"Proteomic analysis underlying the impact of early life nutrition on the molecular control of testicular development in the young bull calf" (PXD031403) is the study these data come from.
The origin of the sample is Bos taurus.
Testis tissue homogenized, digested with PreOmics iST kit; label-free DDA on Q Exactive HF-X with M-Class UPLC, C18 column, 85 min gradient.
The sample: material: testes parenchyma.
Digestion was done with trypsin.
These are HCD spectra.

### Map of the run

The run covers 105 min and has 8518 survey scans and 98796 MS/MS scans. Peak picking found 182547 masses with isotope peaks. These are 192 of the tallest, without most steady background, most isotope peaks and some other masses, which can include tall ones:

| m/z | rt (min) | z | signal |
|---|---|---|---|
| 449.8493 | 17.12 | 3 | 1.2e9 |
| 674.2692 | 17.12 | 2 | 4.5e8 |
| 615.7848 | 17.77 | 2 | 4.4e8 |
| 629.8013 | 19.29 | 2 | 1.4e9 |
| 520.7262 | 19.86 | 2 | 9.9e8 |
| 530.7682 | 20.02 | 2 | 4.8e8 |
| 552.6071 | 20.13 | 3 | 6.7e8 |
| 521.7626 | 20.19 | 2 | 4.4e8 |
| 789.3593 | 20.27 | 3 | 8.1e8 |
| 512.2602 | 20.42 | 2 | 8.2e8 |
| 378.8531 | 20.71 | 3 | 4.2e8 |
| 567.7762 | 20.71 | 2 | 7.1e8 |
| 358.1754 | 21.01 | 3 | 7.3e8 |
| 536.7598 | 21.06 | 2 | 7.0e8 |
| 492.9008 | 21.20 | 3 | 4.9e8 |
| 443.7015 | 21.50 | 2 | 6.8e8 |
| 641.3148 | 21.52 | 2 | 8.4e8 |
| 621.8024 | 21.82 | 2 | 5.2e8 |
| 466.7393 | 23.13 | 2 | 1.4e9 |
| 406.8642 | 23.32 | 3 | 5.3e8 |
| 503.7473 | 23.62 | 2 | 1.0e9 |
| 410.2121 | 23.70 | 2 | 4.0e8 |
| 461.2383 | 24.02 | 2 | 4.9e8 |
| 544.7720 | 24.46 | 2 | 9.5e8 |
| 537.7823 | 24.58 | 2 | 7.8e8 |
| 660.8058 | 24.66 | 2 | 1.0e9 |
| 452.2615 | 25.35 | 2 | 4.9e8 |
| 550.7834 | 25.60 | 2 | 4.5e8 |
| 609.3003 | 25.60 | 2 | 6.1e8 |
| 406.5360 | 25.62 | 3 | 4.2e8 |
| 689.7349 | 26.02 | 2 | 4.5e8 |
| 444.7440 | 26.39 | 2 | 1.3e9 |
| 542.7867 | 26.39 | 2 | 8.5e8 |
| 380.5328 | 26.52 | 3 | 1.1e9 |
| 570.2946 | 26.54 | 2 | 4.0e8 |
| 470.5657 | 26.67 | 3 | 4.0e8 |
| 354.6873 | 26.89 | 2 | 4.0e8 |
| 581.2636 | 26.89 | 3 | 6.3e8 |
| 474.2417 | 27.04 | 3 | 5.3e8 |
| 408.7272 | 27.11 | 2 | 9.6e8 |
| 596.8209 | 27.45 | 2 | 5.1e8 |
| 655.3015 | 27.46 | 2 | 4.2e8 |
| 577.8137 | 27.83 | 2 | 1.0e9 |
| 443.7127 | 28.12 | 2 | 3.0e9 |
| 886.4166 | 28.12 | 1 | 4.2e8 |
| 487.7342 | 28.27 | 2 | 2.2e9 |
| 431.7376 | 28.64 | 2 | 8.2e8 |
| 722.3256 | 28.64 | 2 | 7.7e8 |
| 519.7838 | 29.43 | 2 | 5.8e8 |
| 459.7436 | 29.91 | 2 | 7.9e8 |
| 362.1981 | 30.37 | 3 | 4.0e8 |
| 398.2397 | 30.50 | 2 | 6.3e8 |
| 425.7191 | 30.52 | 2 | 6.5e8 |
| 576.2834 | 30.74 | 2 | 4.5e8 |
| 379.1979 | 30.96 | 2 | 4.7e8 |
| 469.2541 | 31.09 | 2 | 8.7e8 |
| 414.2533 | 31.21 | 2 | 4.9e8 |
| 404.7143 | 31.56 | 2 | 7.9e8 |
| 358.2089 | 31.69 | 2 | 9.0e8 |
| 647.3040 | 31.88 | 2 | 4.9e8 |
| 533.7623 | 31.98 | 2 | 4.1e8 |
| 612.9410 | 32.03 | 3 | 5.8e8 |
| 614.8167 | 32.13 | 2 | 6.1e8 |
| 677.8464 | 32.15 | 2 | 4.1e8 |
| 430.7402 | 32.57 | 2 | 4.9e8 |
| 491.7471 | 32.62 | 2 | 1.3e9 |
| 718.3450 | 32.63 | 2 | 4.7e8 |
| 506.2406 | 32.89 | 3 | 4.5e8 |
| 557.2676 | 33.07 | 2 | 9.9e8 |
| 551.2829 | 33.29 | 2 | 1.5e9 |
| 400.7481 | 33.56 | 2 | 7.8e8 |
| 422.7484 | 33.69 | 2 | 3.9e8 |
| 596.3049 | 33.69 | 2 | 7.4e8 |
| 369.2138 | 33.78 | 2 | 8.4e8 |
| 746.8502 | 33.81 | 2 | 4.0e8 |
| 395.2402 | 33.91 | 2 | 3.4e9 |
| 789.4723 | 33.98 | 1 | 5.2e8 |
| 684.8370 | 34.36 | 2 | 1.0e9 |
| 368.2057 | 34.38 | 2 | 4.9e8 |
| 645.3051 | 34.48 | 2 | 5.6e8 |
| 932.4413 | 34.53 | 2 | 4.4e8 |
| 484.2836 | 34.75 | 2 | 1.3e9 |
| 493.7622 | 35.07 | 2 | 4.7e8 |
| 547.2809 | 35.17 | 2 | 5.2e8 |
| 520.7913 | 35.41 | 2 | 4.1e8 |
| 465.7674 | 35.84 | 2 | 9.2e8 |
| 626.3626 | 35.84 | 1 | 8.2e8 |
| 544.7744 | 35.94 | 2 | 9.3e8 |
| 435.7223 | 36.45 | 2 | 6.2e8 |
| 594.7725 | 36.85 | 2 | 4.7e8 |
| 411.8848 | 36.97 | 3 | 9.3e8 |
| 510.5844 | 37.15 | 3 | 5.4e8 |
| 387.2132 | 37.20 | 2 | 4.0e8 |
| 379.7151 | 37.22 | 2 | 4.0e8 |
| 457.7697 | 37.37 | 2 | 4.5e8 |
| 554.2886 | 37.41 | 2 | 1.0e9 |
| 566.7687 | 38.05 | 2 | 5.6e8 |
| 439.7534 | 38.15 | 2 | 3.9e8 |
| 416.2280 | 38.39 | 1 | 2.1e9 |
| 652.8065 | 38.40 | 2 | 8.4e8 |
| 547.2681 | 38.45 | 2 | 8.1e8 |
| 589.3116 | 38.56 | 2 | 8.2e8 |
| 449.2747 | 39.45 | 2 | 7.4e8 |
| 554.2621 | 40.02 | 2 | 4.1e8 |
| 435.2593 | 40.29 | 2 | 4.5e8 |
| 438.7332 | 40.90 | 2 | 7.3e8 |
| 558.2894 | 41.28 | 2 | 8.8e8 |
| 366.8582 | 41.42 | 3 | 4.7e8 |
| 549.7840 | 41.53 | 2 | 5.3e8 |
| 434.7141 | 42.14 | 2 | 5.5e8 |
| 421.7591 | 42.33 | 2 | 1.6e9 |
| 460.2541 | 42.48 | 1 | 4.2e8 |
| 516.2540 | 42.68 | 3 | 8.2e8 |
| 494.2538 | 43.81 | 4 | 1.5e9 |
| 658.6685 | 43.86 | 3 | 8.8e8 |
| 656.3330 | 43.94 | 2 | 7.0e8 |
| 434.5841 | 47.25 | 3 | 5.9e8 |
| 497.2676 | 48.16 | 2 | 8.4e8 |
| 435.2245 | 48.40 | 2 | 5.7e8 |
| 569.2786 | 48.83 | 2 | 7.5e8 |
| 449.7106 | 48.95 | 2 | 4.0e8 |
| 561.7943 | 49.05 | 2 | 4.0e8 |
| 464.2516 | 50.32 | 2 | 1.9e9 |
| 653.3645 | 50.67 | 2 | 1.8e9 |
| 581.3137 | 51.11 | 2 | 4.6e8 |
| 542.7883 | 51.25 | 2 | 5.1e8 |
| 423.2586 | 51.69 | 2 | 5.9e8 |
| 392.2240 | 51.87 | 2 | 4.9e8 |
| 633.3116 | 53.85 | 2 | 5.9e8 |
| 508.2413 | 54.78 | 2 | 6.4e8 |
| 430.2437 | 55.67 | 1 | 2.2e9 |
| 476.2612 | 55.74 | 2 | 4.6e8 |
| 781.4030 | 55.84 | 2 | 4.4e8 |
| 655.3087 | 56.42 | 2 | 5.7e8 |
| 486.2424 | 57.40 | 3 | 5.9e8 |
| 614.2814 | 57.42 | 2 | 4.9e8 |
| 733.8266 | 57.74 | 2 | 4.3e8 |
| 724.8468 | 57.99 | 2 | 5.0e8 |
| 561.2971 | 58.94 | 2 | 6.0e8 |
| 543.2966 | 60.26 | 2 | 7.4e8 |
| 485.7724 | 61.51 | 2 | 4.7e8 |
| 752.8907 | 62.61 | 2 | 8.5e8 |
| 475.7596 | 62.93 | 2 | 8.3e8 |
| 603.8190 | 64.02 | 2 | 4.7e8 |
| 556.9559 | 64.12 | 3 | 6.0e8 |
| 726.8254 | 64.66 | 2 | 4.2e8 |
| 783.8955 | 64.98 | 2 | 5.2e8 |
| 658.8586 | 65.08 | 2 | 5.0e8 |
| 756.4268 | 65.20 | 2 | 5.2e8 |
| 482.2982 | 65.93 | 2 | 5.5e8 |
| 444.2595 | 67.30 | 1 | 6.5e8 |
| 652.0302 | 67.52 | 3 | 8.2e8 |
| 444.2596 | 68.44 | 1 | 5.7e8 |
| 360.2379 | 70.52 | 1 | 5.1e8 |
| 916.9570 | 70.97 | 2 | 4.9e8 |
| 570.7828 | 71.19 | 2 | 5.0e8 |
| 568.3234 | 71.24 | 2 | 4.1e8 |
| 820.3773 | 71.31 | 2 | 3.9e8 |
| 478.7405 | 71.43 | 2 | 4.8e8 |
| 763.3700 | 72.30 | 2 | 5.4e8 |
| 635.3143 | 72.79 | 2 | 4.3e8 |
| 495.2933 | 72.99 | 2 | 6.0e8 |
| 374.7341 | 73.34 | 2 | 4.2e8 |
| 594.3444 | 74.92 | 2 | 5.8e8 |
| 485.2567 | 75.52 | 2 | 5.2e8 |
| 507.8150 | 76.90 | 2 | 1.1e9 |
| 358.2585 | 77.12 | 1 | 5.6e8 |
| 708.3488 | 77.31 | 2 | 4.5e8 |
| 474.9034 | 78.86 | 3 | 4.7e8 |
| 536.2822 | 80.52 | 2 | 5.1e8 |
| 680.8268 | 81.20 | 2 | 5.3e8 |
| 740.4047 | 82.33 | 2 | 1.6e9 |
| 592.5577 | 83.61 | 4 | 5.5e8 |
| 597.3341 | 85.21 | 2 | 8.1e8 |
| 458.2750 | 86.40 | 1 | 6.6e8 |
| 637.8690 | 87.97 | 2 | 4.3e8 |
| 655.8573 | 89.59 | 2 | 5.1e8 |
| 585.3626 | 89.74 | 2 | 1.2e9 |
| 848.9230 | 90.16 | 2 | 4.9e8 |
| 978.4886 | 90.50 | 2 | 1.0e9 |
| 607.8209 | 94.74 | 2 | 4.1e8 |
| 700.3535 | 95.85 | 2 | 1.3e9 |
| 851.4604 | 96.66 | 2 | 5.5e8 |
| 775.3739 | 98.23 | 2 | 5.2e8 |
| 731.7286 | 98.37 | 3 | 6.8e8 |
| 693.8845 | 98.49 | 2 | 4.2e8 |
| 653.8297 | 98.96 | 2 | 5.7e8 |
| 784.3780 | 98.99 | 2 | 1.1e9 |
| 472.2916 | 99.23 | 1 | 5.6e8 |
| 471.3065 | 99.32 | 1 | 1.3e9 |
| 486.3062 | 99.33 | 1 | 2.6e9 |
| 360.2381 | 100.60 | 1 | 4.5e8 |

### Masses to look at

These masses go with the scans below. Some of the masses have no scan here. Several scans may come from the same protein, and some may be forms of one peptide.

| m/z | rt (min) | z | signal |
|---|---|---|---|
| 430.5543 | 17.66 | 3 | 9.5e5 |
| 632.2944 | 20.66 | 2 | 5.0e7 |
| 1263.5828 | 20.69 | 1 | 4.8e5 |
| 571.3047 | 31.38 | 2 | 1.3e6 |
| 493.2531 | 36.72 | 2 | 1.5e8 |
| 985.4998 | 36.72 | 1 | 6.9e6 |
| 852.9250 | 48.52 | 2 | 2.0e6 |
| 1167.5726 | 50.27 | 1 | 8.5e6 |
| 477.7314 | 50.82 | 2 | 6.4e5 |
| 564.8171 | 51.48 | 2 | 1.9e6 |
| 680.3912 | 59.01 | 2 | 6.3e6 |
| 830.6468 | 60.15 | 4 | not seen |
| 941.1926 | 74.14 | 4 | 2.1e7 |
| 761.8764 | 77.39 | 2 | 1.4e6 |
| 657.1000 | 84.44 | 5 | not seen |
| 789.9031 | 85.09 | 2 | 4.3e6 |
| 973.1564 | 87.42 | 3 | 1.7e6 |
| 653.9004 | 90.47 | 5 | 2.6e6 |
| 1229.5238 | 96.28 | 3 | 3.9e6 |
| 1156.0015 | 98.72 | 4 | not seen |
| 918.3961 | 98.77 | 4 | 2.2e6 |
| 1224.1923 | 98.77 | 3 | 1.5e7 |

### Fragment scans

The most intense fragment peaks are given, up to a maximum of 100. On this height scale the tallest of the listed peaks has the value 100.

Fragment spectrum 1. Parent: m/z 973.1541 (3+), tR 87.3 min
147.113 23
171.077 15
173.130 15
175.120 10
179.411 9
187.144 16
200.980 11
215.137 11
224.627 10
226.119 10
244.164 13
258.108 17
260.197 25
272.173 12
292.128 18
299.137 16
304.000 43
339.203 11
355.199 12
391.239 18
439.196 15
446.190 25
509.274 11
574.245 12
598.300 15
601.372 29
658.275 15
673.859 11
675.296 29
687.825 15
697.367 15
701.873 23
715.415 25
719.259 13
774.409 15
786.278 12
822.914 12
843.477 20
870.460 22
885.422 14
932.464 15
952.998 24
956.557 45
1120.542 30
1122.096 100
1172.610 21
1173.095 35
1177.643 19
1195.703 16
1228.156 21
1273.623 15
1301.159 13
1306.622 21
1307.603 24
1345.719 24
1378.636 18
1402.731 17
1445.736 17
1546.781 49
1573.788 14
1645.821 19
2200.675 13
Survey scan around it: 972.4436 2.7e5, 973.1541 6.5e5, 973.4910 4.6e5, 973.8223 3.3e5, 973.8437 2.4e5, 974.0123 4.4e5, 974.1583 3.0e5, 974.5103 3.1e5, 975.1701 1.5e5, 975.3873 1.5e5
Putative peptide: STQEQTPQIC[Carbamidomethyl]VVGSGPAGFYTAQHLLK
Match confidence: fairly confident
Marked peaks:
ion	m/z
y1	147.113
y2	260.197
y3++	187.144
y10	1177.643
y12	1345.719
y13	1402.731
y13++	701.873
y15	1546.781
y18++	952.998
y21++	1122.096
y22++	1172.610
y24++	1301.159
b4	446.190
b5	574.245
b6	675.296
b2-H2O	171.077
b3-H2O	299.137
b6-NH3	658.275
int GPA	226.119
int PQI	339.203
int AGFY	439.196
int PQIC[Carbamidomethyl]V	598.300
int PQIC[Carbamidomethyl]VV	697.367

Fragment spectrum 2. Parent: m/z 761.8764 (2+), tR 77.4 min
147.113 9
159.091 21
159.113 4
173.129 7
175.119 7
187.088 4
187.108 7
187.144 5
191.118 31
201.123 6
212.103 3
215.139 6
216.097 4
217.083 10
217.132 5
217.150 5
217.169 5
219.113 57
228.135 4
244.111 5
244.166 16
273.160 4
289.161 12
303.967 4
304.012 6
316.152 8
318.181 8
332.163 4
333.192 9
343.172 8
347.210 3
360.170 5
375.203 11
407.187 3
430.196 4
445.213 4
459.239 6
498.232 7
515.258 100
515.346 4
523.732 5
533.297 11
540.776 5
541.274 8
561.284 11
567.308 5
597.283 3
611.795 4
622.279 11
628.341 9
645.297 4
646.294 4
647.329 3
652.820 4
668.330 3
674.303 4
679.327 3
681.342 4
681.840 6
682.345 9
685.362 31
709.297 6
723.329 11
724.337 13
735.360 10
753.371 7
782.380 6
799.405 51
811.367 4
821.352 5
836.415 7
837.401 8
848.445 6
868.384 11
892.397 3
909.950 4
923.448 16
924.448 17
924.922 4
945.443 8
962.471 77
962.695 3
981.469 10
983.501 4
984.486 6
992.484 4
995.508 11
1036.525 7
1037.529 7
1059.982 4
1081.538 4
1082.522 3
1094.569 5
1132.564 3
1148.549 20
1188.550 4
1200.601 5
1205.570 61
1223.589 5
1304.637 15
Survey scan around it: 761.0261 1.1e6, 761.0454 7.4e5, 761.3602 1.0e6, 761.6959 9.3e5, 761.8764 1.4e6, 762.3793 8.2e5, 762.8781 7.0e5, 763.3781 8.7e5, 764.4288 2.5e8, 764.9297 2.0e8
Putative peptide: AFVGWYNGLPENR
Match confidence: confident
Marked peaks:
ion	m/z
y1	175.119
y2	289.161
y4	515.258
y5	628.341
y6	685.362
y7	799.405
y8	962.471
y9	1148.549
y10	1205.570
y11	1304.637
y11++	652.820
b2	219.113
b3	318.181
b4	375.203
b5	561.284
y4-NH3	498.232
y6-NH3	668.330
y7-NH3	782.380
y8-NH3	945.443
y10-NH3	1188.550
a2	191.118
a4	347.210
imm(W)	159.091

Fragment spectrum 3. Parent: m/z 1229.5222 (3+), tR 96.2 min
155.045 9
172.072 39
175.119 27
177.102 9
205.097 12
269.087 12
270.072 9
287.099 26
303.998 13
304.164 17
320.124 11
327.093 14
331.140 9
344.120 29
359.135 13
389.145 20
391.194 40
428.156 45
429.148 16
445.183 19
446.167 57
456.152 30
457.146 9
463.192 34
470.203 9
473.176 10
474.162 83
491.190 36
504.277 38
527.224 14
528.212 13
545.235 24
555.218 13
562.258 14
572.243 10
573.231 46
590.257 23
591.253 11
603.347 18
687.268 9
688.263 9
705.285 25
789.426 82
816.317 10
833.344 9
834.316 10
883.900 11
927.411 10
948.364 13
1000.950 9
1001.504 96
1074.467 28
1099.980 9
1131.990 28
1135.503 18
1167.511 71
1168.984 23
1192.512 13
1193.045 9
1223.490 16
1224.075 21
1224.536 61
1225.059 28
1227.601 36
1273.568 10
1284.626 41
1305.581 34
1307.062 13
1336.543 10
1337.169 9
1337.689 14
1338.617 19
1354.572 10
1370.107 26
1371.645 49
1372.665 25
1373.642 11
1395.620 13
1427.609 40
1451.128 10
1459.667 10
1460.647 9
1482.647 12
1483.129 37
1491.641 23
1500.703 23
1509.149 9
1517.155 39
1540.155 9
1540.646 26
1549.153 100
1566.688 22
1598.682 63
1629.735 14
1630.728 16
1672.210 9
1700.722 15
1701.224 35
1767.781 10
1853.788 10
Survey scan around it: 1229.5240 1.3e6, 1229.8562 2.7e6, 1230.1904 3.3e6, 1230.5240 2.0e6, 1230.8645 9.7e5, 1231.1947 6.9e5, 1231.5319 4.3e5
Putative peptide: NGDGFVDQDEYIADM[Oxidation]FSHEESGPEPDWVLSER
Match confidence: confident
Marked peaks:
ion	m/z
y1	175.119
y2	304.164
y3	391.194
y4	504.277
y5	603.347
y6	789.426
y8	1001.504
y10	1227.601
y11	1284.626
y12	1371.645
y13	1500.703
y14	1629.735
y15++	883.900
y16++	927.411
y17++	1000.950
y18++	1074.467
y19++	1131.990
y20++	1167.511
y22++	1305.581
y23++	1370.107
y24++	1427.609
y25++	1491.641
y26++	1549.153
y27++	1598.682
y28++	1672.210
y29++	1700.722
b2	172.072
b3	287.099
b4	344.120
b5	491.190
b6	590.257
b7	705.285
b8	833.344
b9	948.364
y19-CH4SO++	1099.980
y20-CH4SO++	1135.503
y24-CH4SO++	1395.620
y25-H2O++	1482.647
y25-NH3++	1483.129
y26-CH4SO++	1517.155
y26-H2O++	1540.155
y26-NH3++	1540.646
y27-CH4SO++	1566.688
b2-NH3	155.045
b3-H2O	269.087
b3-NH3	270.072
b4-NH3	327.093
b5-H2O	473.176
b5-NH3	474.162
b6-H2O	572.243
b6-NH3	573.231
b7-H2O	687.268
b7-NH3	688.263
b8-NH3	816.317
b12-NH3	1336.543
a5	463.192
a6	562.258
int GF-CO	177.102
int GF	205.097
int DGF	320.124
int EPDW	528.212
y14 isotope	1630.728
y29++ isotope	1701.224

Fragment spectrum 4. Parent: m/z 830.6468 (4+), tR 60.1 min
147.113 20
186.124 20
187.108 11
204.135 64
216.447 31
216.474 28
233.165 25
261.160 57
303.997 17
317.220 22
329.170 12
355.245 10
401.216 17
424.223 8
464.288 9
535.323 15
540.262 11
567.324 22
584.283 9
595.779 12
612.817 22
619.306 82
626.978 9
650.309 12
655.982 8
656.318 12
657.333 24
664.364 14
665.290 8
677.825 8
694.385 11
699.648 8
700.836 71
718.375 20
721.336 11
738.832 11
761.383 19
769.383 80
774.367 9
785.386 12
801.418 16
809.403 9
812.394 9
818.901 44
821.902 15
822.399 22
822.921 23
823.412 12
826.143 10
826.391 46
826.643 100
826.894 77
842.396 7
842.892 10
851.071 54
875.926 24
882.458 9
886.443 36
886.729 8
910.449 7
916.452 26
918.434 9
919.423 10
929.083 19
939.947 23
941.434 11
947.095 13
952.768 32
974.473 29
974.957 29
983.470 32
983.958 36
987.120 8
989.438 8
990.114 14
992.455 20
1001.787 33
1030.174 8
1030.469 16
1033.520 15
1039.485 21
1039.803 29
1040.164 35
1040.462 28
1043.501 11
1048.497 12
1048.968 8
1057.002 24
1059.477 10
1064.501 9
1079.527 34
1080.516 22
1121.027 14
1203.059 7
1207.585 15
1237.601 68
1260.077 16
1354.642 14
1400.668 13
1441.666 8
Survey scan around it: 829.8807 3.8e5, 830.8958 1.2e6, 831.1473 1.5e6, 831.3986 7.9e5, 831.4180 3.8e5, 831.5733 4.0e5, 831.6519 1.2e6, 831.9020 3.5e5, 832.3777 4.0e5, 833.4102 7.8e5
Putative peptide: VVRPDSDLGERPAEDNQSFQYDHEAFLGK
Match confidence: confident
Marked peaks:
ion	m/z
y1	147.113
y2	204.135
y3	317.220
y4	464.288
y5	535.323
y6	664.364
y7	801.418
y7++	401.216
y8	916.452
y9	1079.527
y9++	540.262
y10	1207.585
y11	1354.642
y11++	677.825
y12	1441.666
y12++	721.336
y13++	785.386
y14++	842.396
y22+++	851.071
y24+++	918.434
b3	355.245
b5	567.324
b7	769.383
b8	882.458
b11++	612.817
b14++	761.383
b15++	818.901
b16++	875.926
b16+++	584.283
b17++	939.947
b17+++	626.978
b18++	983.470
b18+++	655.982
b19++	1057.002
b20++	1121.027
b22++	1260.077
b24+++	929.083
b25+++	952.768
b26+++	1001.787
b27+++	1039.485
y2-H2O	186.124
y2-NH3	187.108
y10-NH3++	595.779
b18-H2O++	974.473
b18-NH3++	974.957
b19-NH3++	1048.497
prec-H2O++++	826.143
prec-NH3++++	826.391
int FL-CO	233.165
int FL	261.160
b18+++ isotope	656.318
prec-NH3++++ isotope	826.643
prec-NH3++++ 2nd isotope	826.894
y14++ isotope	842.892

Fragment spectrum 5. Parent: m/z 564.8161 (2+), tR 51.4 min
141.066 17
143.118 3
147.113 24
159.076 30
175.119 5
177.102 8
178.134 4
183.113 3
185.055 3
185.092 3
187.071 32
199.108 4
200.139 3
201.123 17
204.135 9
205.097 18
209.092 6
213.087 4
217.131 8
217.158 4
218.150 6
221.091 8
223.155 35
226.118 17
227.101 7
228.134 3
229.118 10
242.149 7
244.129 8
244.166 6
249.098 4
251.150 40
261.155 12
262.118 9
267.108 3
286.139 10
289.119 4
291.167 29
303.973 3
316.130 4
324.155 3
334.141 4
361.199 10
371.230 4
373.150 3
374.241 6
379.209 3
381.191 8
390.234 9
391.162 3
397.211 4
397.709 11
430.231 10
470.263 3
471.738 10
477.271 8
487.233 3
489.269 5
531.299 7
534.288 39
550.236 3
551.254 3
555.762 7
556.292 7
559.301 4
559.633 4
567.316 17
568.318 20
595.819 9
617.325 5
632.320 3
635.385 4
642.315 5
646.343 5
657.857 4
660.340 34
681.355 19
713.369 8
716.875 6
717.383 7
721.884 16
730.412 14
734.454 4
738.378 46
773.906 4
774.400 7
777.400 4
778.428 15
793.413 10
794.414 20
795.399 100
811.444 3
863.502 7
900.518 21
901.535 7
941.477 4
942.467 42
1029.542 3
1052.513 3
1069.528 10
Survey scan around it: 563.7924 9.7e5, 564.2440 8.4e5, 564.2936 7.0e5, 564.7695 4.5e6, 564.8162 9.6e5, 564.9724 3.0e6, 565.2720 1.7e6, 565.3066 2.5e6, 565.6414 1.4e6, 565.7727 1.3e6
Putative peptide: VEGILQDVQK
Match confidence: confident
Marked peaks:
ion	m/z
y1	147.113
y3	374.241
y4	489.269
y5	617.325
y6	730.412
y8	900.518
y9	1029.542
b2	229.118
b3	286.139
y6-NH3	713.369
b7-NH3	738.378
a2	201.123

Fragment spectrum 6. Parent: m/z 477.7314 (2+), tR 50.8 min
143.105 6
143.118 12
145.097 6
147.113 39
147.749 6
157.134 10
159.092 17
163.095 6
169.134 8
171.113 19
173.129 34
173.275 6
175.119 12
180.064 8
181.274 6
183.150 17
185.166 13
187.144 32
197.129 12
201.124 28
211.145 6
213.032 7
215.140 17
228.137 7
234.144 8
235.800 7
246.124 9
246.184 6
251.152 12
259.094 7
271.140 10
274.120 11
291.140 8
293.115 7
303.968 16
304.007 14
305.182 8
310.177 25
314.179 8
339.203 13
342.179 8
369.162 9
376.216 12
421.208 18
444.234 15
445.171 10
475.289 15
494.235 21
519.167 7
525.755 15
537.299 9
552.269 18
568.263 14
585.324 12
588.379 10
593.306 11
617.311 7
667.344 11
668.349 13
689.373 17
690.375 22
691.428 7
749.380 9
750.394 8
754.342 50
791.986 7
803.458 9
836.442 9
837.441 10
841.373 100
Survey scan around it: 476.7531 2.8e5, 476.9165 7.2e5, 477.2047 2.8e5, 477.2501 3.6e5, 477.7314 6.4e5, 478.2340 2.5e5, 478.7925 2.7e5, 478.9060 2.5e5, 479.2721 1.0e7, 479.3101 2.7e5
Putative peptide: ISWEEYK
Match confidence: confident
Marked peaks:
ion	m/z
y1	147.113
y2	310.177
y4	568.263
y5	754.342
y6	841.373
b2	201.124
y3-H2O	421.208
y5-NH3++	369.162
a2	173.129
int WEE	445.171
imm(W)	159.092
Probably co-isolated: HLGGEVSC[Carbamidomethyl]LVAGTK, 3+, precursor 476.58. Ions: b2 251.152, y3 305.182, y5 475.289, b5 494.235, b6 593.306

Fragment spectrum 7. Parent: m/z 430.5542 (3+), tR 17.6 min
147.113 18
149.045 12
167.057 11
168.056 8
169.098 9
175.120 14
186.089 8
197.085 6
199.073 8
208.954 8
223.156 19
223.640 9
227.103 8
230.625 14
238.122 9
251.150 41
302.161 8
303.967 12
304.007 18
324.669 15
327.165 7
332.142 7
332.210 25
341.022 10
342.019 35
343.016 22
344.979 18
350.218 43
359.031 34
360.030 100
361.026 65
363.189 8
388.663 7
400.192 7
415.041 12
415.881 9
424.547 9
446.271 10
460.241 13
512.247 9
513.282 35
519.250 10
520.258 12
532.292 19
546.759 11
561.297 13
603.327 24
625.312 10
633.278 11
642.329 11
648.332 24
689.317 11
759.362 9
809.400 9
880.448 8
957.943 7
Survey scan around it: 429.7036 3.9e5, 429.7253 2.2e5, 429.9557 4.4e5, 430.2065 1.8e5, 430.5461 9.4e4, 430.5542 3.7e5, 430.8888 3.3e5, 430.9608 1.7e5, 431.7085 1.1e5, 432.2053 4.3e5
Putative peptide: HLVYESDK[Carbamidomethyl]NK
Match confidence: leaning
Marked peaks:
ion	m/z
y1	147.113
y3	446.271
y3++	223.640
y4	561.297
y5	648.332
y5++	324.669
y8++	520.258
b2	251.150
b3	350.218
b4	513.282
b5	642.329
y6-H2O	759.362
b3-H2O	332.210
a2	223.156
prec-H2O+++	424.547

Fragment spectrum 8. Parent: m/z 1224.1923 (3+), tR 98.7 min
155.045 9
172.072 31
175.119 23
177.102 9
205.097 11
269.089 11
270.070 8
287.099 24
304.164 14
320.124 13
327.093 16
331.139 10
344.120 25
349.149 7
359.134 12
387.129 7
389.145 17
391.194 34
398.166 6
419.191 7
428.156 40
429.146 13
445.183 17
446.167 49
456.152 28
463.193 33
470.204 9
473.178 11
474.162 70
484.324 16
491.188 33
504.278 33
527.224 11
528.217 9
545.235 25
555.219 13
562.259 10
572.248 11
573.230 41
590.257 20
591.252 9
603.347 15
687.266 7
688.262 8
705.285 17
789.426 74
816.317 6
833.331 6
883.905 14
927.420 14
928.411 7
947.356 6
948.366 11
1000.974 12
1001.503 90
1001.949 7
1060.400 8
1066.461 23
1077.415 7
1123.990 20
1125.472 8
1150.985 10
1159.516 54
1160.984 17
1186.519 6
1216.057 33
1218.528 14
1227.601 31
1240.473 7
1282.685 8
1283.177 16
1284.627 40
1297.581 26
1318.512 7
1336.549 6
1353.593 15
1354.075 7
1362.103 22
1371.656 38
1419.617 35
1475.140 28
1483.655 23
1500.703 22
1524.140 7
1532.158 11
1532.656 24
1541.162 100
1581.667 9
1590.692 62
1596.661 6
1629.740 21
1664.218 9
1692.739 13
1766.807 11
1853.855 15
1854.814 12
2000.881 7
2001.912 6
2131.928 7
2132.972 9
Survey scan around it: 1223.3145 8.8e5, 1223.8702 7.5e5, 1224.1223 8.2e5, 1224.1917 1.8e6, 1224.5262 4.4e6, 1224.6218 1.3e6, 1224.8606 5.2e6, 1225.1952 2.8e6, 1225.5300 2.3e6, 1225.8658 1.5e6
Compared with scan 3, the neutral mass is about 15.99 Da lighter. The peaks in common include that scan's y8, y10, y11, y12, y13, y14, y15++ and y16++. Moved by the same mass, divided by the ion's charge: that scan's y19++ to 1123.990, y20++ to 1159.516, y22++ to 1297.581, y23++ to 1362.103, y24++ to 1419.617.
Putative peptide: NGDGFVDQDEYIADMFSHEESGPEPDWVLSER
Match confidence: confident
Marked peaks:
ion	m/z
y1	175.119
y2	304.164
y3	391.194
y4	504.278
y5	603.347
y6	789.426
y8	1001.503
y10	1227.601
y11	1284.627
y12	1371.656
y13	1500.703
y14	1629.740
y15	1766.807
y15++	883.905
y16++	927.420
y17	2000.881
y18	2131.928
y19++	1123.990
y20++	1159.516
y21++	1216.057
y22++	1297.581
y23++	1362.103
y24++	1419.617
y25++	1483.655
y26++	1541.162
y27++	1590.692
y28++	1664.218
y29++	1692.739
b2	172.072
b3	287.099
b4	344.120
b5	491.188
b6	590.257
b7	705.285
b9	948.366
b10	1077.415
b11	1240.473
y20-NH3++	1150.985
y23-NH3++	1353.593
y25-NH3++	1475.140
y26-H2O++	1532.158
y26-NH3++	1532.656
b2-NH3	155.045
b3-H2O	269.089
b3-NH3	270.070
b4-NH3	327.093
b5-H2O	473.178
b5-NH3	474.162
b6-H2O	572.248
b6-NH3	573.230
b7-H2O	687.266
b7-NH3	688.262
b8-NH3	816.317
b12-NH3	1336.549
a5	463.193
a6	562.259
prec-NH3+++	1218.528
int GF-CO	177.102
int GF	205.097
int DGF	320.124
int DGFV	419.191

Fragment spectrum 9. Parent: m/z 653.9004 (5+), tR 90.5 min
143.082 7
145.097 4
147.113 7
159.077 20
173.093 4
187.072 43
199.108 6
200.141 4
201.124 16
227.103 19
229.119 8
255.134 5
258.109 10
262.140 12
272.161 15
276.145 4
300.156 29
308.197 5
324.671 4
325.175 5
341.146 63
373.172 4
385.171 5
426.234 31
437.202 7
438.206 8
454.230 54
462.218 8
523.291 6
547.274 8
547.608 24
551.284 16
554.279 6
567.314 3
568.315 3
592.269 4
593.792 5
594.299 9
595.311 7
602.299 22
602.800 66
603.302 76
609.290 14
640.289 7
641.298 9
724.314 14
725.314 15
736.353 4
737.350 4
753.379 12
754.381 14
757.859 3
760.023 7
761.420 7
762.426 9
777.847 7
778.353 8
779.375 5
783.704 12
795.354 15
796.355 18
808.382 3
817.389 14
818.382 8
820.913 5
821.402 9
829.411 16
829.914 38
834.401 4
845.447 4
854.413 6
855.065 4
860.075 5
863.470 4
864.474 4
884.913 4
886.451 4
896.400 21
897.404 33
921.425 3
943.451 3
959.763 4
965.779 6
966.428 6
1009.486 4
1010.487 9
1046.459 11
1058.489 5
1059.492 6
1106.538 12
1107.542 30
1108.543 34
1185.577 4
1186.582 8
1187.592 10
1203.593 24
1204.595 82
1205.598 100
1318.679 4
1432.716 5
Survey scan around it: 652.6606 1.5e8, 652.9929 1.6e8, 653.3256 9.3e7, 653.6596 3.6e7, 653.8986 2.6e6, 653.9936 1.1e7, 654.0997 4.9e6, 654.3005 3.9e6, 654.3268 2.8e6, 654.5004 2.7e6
Putative peptide: AADLDSDQTATREEFTAFLHPEEFEHMK
Match confidence: fairly confident
Marked peaks:
ion	m/z
y1	147.113
y8	1046.459
y9++	592.269
y12++	757.859
y13++	808.382
y18+++	760.023
y19+++	783.704
y20+++	817.389
y21+++	860.075
y24+++	965.779
b2	143.082
b3	258.109
y10-NH3++	640.289

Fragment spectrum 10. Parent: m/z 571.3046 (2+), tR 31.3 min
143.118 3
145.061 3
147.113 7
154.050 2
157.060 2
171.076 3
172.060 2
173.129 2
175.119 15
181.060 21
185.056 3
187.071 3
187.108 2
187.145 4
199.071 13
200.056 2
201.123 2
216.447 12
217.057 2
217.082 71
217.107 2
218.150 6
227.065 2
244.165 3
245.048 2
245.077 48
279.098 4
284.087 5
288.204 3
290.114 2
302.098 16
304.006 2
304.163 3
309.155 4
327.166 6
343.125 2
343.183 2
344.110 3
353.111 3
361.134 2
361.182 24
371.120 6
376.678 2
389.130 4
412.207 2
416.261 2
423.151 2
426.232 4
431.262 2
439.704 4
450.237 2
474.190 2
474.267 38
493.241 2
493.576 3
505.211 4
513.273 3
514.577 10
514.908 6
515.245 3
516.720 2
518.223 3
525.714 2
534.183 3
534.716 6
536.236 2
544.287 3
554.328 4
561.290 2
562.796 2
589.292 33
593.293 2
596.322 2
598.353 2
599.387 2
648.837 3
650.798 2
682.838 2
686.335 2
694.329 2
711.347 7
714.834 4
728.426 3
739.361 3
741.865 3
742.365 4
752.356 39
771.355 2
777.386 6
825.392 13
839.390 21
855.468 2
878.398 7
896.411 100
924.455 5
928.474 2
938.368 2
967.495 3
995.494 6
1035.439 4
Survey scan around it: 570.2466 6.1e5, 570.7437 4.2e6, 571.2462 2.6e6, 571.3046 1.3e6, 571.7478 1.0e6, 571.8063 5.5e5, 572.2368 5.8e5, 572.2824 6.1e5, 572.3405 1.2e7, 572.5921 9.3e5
Putative peptide: RYIYDNVAK
Match confidence: fairly confident
Marked peaks:
ion	m/z
y1	147.113
y2	218.150
y4	431.262
b4	596.322
b5	711.347
b6	825.392
b7	924.455
b8	995.494
y2-NH3	201.123
y8-H2O	967.495
prec-NH3++	562.796

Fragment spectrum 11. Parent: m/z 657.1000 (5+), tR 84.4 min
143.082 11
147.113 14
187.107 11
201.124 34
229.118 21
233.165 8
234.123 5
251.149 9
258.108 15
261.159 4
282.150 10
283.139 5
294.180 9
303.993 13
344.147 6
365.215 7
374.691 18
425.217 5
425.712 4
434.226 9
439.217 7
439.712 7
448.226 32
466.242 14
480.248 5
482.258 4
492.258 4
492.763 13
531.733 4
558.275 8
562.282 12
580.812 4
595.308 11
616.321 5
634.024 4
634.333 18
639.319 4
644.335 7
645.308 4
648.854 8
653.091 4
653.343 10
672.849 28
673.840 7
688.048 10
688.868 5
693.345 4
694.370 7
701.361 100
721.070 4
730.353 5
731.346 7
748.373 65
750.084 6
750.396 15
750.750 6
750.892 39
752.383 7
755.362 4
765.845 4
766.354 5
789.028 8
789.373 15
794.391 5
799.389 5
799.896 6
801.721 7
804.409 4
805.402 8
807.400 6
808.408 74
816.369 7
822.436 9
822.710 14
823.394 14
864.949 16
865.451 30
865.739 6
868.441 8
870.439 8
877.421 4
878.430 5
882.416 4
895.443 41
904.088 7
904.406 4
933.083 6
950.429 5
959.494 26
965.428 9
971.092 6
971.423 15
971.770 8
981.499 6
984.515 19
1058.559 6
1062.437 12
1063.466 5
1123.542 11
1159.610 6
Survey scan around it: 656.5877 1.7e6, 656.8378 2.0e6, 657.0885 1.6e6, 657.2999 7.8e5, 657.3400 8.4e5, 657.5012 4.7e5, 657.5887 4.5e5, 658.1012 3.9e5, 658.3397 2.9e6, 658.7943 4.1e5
Compared with scan 9, the neutral mass is about 16.00 Da heavier. The peaks in common include scan 9's b2, b3 and y1. Shifted by that mass, divided by the ion's charge: scan 9's y8 to 1062.437, y12++ to 765.845, y13++ to 816.369, y19+++ to 789.028, y20+++ to 822.710.
Putative peptide: AADLDSDQTATREEFTAFLHPEEFEHM[Oxidation]K
Match confidence: fairly confident
Marked peaks:
ion	m/z
y1	147.113
y8	1062.437
y8++	531.733
y12++	765.845
y13++	816.369
y19+++	789.028
y20+++	822.710
y24+++	971.092
b2	143.082
b3	258.108
y12++ isotope	766.354
y24+++ isotope	971.423
Probably co-isolated: LHGGTPANFLDVGGGATVHQVTEAFK, 4+, precursor 656.59. Ions: b2 251.149, y2 294.180, y3 365.215, y5 595.308, y6 694.370, y9 1058.559, b11 1123.542

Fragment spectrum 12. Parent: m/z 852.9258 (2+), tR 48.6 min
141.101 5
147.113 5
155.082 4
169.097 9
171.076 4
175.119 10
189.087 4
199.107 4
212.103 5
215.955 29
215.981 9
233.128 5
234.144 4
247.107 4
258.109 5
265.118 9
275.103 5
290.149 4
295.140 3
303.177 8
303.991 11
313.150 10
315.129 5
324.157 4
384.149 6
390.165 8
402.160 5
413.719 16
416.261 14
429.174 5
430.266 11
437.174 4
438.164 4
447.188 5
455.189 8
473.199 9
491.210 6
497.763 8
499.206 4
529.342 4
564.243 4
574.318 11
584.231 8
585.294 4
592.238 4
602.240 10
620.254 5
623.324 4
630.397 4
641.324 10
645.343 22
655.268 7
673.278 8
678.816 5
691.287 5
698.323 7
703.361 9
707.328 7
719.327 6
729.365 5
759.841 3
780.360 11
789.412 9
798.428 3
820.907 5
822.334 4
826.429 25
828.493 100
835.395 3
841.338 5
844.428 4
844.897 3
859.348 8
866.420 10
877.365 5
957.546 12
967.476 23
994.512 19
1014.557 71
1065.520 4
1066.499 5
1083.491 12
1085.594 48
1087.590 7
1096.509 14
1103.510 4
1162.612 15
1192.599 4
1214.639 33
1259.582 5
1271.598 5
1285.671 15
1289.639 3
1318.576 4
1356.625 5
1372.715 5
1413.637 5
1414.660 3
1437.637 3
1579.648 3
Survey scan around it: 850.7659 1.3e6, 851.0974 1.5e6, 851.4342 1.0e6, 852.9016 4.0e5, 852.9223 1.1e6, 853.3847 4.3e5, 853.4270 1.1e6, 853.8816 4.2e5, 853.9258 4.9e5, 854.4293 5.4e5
Putative peptide: TSSGSAEAGEPTTLLQR
Match confidence: confident
Marked peaks:
ion	m/z
y1	175.119
y2	303.177
y3	416.261
y4	529.342
y5	630.397
y7	828.493
y8	957.546
y9	1014.557
y10	1085.594
y11	1214.639
y12	1285.671
y13	1372.715
b2	189.087
b6	491.210
b7	620.254
b8	691.287
b10	877.365
b2-H2O	171.076
b3-H2O	258.109
b4-H2O	315.129
b5-H2O	402.160
b6-H2O	473.199
b7-H2O	602.240
b8-H2O	673.278
b10-H2O	859.348
int PT	199.107
Probably co-isolated: EYGPYETYEGSPVSK, 2+, precursor 853.39. Ions: y1 147.113, y2 234.144, y4 430.266, b4 447.188, y6 574.318, y7 703.361, y8 866.420, y9 967.476, y10 1096.509, y11 1259.582, y12 1356.625

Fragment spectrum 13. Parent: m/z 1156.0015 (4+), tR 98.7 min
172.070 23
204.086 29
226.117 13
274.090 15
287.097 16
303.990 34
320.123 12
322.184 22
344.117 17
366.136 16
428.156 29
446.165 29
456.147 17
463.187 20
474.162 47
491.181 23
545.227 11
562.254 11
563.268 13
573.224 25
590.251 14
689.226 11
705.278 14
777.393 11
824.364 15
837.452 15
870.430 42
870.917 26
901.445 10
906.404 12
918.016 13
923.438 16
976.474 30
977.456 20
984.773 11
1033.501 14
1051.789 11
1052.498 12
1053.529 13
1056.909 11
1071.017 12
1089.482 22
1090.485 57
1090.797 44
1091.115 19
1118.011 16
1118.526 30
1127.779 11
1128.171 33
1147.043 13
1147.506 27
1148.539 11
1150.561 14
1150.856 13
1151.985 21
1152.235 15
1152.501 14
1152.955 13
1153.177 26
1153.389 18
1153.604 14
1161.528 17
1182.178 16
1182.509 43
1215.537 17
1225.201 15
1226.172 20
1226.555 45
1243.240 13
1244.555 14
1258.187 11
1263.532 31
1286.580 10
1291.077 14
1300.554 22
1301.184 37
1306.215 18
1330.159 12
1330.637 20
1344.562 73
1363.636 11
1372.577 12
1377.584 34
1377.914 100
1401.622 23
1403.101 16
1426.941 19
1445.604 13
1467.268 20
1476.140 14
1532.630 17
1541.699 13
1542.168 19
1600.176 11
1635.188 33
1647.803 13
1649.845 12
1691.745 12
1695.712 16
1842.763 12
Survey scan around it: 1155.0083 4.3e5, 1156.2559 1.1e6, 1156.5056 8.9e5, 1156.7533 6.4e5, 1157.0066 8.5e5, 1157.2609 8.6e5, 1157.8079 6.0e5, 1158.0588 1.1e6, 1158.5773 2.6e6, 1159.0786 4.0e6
Compared with scan 8, the neutral mass is about 950.42 Da heavier. The peaks in common include that scan's b2, b3, b4, b5, b6 and b7.
Putative peptide: NGDGFVDQDEYIADMFSHEESGPEPDWVLSEREQFNEFR
Match confidence: confident
Marked peaks:
ion	m/z
y2	322.184
y3++	226.117
y8++	563.268
y12++	777.393
y13++	870.430
y15++	976.474
y18++	1118.011
y19++	1161.528
y22+++	906.404
y24++	1476.140
y25++	1541.699
y29+++	1182.178
y30+++	1225.201
y31+++	1263.532
y32+++	1306.215
y33+++	1344.562
y34+++	1377.584
y36+++	1445.604
b2	172.070
b3	287.097
b4	344.117
b5	491.181
b6	590.251
b7	705.278
b5-NH3	474.162
b6-NH3	573.224
a5	463.187
a6	562.254
int DGF	320.123
y29+++ isotope	1182.509
y34+++ isotope	1377.914

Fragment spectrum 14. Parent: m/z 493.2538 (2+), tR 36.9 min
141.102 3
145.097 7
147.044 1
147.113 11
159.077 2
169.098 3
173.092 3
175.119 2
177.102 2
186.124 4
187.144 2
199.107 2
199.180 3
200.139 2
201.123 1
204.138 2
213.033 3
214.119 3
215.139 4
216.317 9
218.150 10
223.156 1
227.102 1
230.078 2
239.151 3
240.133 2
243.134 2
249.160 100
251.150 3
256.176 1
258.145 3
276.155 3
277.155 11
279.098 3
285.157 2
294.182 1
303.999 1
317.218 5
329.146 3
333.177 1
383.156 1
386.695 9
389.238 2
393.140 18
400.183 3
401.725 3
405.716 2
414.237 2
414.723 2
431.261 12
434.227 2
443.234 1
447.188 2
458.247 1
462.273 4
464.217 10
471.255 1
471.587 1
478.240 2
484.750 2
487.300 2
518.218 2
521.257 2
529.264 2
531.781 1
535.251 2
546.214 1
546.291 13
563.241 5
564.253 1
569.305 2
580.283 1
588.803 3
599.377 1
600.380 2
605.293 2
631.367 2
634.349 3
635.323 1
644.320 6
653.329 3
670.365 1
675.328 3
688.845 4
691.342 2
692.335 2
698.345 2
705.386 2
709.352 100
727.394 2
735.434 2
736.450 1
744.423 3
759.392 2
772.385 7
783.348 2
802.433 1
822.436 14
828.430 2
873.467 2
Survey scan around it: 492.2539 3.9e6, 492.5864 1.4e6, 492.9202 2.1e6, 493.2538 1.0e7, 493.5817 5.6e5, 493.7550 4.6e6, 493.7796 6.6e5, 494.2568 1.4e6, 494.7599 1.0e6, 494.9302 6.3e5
Compared with scan 10, the neutral mass is about 156.10 Da lighter. Recurring here: that scan's y1, y2 and y4.
Putative peptide: YIYDNVAK
Match confidence: confident
Marked peaks:
ion	m/z
y1	147.113
y2	218.150
y3	317.218
y4	431.261
y5	546.291
y6	709.352
y7	822.436
b2	277.155
y2-H2O	200.139
y2-NH3	201.123
y4-NH3	414.237
y5-NH3	529.264
y6-H2O	691.342
a2	249.160
int NV-CO	186.124
int NV	214.119
int DN	230.078
int YD	279.098
int NVA	285.157
int DNV	329.146
int YDN	393.140
int DNVA	400.183

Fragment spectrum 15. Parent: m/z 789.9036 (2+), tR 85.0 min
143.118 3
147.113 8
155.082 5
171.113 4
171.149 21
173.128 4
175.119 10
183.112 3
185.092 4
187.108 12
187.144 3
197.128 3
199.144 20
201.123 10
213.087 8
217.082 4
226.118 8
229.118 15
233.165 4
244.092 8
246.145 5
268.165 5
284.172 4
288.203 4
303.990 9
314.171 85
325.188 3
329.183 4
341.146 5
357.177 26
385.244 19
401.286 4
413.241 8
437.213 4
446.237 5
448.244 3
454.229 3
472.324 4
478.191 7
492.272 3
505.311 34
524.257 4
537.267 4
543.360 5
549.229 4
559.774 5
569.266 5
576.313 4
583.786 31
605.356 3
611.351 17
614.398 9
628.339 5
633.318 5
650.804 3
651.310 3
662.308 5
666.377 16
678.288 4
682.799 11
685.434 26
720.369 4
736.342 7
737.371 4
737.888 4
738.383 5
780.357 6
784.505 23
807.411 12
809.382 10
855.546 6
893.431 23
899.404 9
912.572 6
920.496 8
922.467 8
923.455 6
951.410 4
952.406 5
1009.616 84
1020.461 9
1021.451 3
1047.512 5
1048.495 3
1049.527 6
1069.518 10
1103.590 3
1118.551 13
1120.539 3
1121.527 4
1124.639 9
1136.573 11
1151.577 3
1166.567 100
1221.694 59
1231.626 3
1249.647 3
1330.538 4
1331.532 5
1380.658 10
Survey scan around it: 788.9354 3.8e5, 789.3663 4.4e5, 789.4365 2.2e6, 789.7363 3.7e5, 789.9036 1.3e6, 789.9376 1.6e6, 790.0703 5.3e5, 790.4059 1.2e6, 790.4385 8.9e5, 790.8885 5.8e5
Putative peptide: VVDVPGLYC[Carbamidomethyl]SGWVK
Match confidence: confident
Marked peaks:
ion	m/z
y1	147.113
y5	576.313
y6	736.342
y7	899.404
y9	1069.518
y10	1166.567
y10++	583.786
y11++	633.318
y12	1380.658
b2	199.144
b3	314.171
b4	413.241
a2	171.149
a4	385.244
int PGL	268.165
int PGLYC[Carbamidomethyl]S	678.288
Probably co-isolated: LDQPDPGAVAAAAILR, 2+, precursor 789.44. Ions: y1 175.119, b2 229.118, y2 288.203, b3 357.177, y3 401.286, b4 454.229, y4 472.324, y5 543.360, y6 614.398, y7 685.434, y8 784.505, y9 855.546, b9 893.431, y11 1009.616, y12 1124.639, y13 1221.694

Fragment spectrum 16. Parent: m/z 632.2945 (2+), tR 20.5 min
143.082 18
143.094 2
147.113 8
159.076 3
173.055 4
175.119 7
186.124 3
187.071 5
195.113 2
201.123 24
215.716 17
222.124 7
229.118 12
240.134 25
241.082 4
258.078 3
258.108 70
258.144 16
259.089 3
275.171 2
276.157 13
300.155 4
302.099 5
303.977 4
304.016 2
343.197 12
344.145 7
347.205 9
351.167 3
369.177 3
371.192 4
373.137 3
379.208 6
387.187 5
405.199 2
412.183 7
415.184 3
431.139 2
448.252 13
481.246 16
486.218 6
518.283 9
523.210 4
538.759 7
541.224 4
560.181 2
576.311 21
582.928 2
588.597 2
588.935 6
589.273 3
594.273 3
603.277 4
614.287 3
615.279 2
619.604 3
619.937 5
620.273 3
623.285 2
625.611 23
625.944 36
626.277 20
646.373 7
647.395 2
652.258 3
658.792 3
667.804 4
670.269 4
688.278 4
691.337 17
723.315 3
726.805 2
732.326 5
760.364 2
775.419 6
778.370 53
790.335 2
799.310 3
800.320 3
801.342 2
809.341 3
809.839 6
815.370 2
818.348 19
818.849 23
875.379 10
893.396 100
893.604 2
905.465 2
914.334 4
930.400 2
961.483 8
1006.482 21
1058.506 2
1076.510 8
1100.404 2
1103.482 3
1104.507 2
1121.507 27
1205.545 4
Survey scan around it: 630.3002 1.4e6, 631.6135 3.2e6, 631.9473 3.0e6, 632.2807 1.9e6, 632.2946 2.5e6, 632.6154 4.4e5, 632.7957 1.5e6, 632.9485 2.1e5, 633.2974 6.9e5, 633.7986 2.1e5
Putative peptide: AADLDSDQTATR
Match confidence: confident
Marked peaks:
ion	m/z
y1	175.119
y3	347.205
y4	448.252
y5	576.311
y6	691.337
y7	778.370
y8	893.396
y9	1006.482
y10	1121.507
b2	143.082
b3	258.108
b4	371.192
b5	486.218
b7	688.278
y7-H2O	760.364
y8-H2O	875.379
b7-H2O	670.269
b8-NH3	799.310
a4	343.197
prec-H2O++	623.285
int AD-CO	159.076
int AD	187.071
int DL-CO	201.123
int DL	229.118
int ADL	300.155
int DLD	344.145
int ADLD	415.184
Probably co-isolated: EKGDEEEDGEEKLEEK, 3+, precursor 631.61. Ions: y1 147.113, b2 258.144, y2 276.157, y3 405.199, y4 518.283, y5 646.373, y6 775.419, y8 961.483, y9 1076.510

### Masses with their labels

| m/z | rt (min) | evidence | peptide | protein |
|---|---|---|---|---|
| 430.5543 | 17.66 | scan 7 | HLVYESDK[Carbamidomethyl]NK (uncertain) | RCN1, if the peptide is right |
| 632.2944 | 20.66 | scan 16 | AADLDSDQTATR | RCN1 |
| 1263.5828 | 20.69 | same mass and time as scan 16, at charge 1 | AADLDSDQTATR | RCN1 |
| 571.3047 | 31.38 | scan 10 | RYIYDNVAK | RCN1 |
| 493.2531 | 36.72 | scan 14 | YIYDNVAK | RCN1 |
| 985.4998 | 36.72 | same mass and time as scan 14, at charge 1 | YIYDNVAK | RCN1 |
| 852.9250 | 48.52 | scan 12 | TSSGSAEAGEPTTLLQR | RFX5 |
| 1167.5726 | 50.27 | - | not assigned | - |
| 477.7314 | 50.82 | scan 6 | ISWEEYK | RCN1 |
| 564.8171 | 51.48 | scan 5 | VEGILQDVQK | RFX5 |
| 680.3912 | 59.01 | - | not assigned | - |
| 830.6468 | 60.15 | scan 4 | VVRPDSDLGERPAEDNQSFQYDHEAFLGK | RCN1 |
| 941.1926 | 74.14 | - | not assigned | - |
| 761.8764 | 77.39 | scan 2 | AFVGWYNGLPENR | FDXR |
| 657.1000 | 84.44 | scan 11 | AADLDSDQTATREEFTAFLHPEEFEHM[Oxidation]K | RCN1 |
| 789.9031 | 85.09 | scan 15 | VVDVPGLYC[Carbamidomethyl]SGWVK | FDXR |
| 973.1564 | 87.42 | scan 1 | STQEQTPQIC[Carbamidomethyl]VVGSGPAGFYTAQHLLK | FDXR |
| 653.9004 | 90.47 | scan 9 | AADLDSDQTATREEFTAFLHPEEFEHMK | RCN1 |
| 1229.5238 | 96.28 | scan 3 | NGDGFVDQDEYIADM[Oxidation]FSHEESGPEPDWVLSER | RCN1 |
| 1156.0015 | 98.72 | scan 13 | NGDGFVDQDEYIADMFSHEESGPEPDWVLSEREQFNEFR | RCN1 |
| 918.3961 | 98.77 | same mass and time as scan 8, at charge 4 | NGDGFVDQDEYIADMFSHEESGPEPDWVLSER | RCN1 |
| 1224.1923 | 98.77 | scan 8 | NGDGFVDQDEYIADMFSHEESGPEPDWVLSER | RCN1 |

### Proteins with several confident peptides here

- Scans 1, 2 and 15: 3 peptides of NADPH:adrenodoxin oxidoreductase, mitochondrial (FDXR, P08165). These scans cover residues 33-59, 157-169 and 388-401 of its 492 residues.
- Scans 3, 4, 6, 8, 9, 10, 11, 13, 14 and 16: 8 peptides of Reticulocalbin-1 (RCN1, G3N2L2). These scans cover residues 38-66, 114-122, 135-141, 177-204 and 218-256 of its 331 residues. Scan 7 may belong here too.
- Scans 5 and 12: 2 peptides of Regulatory factor X5 (RFX5, E1BGG6). These scans cover residues 74-90 and 103-112 of its 672 residues.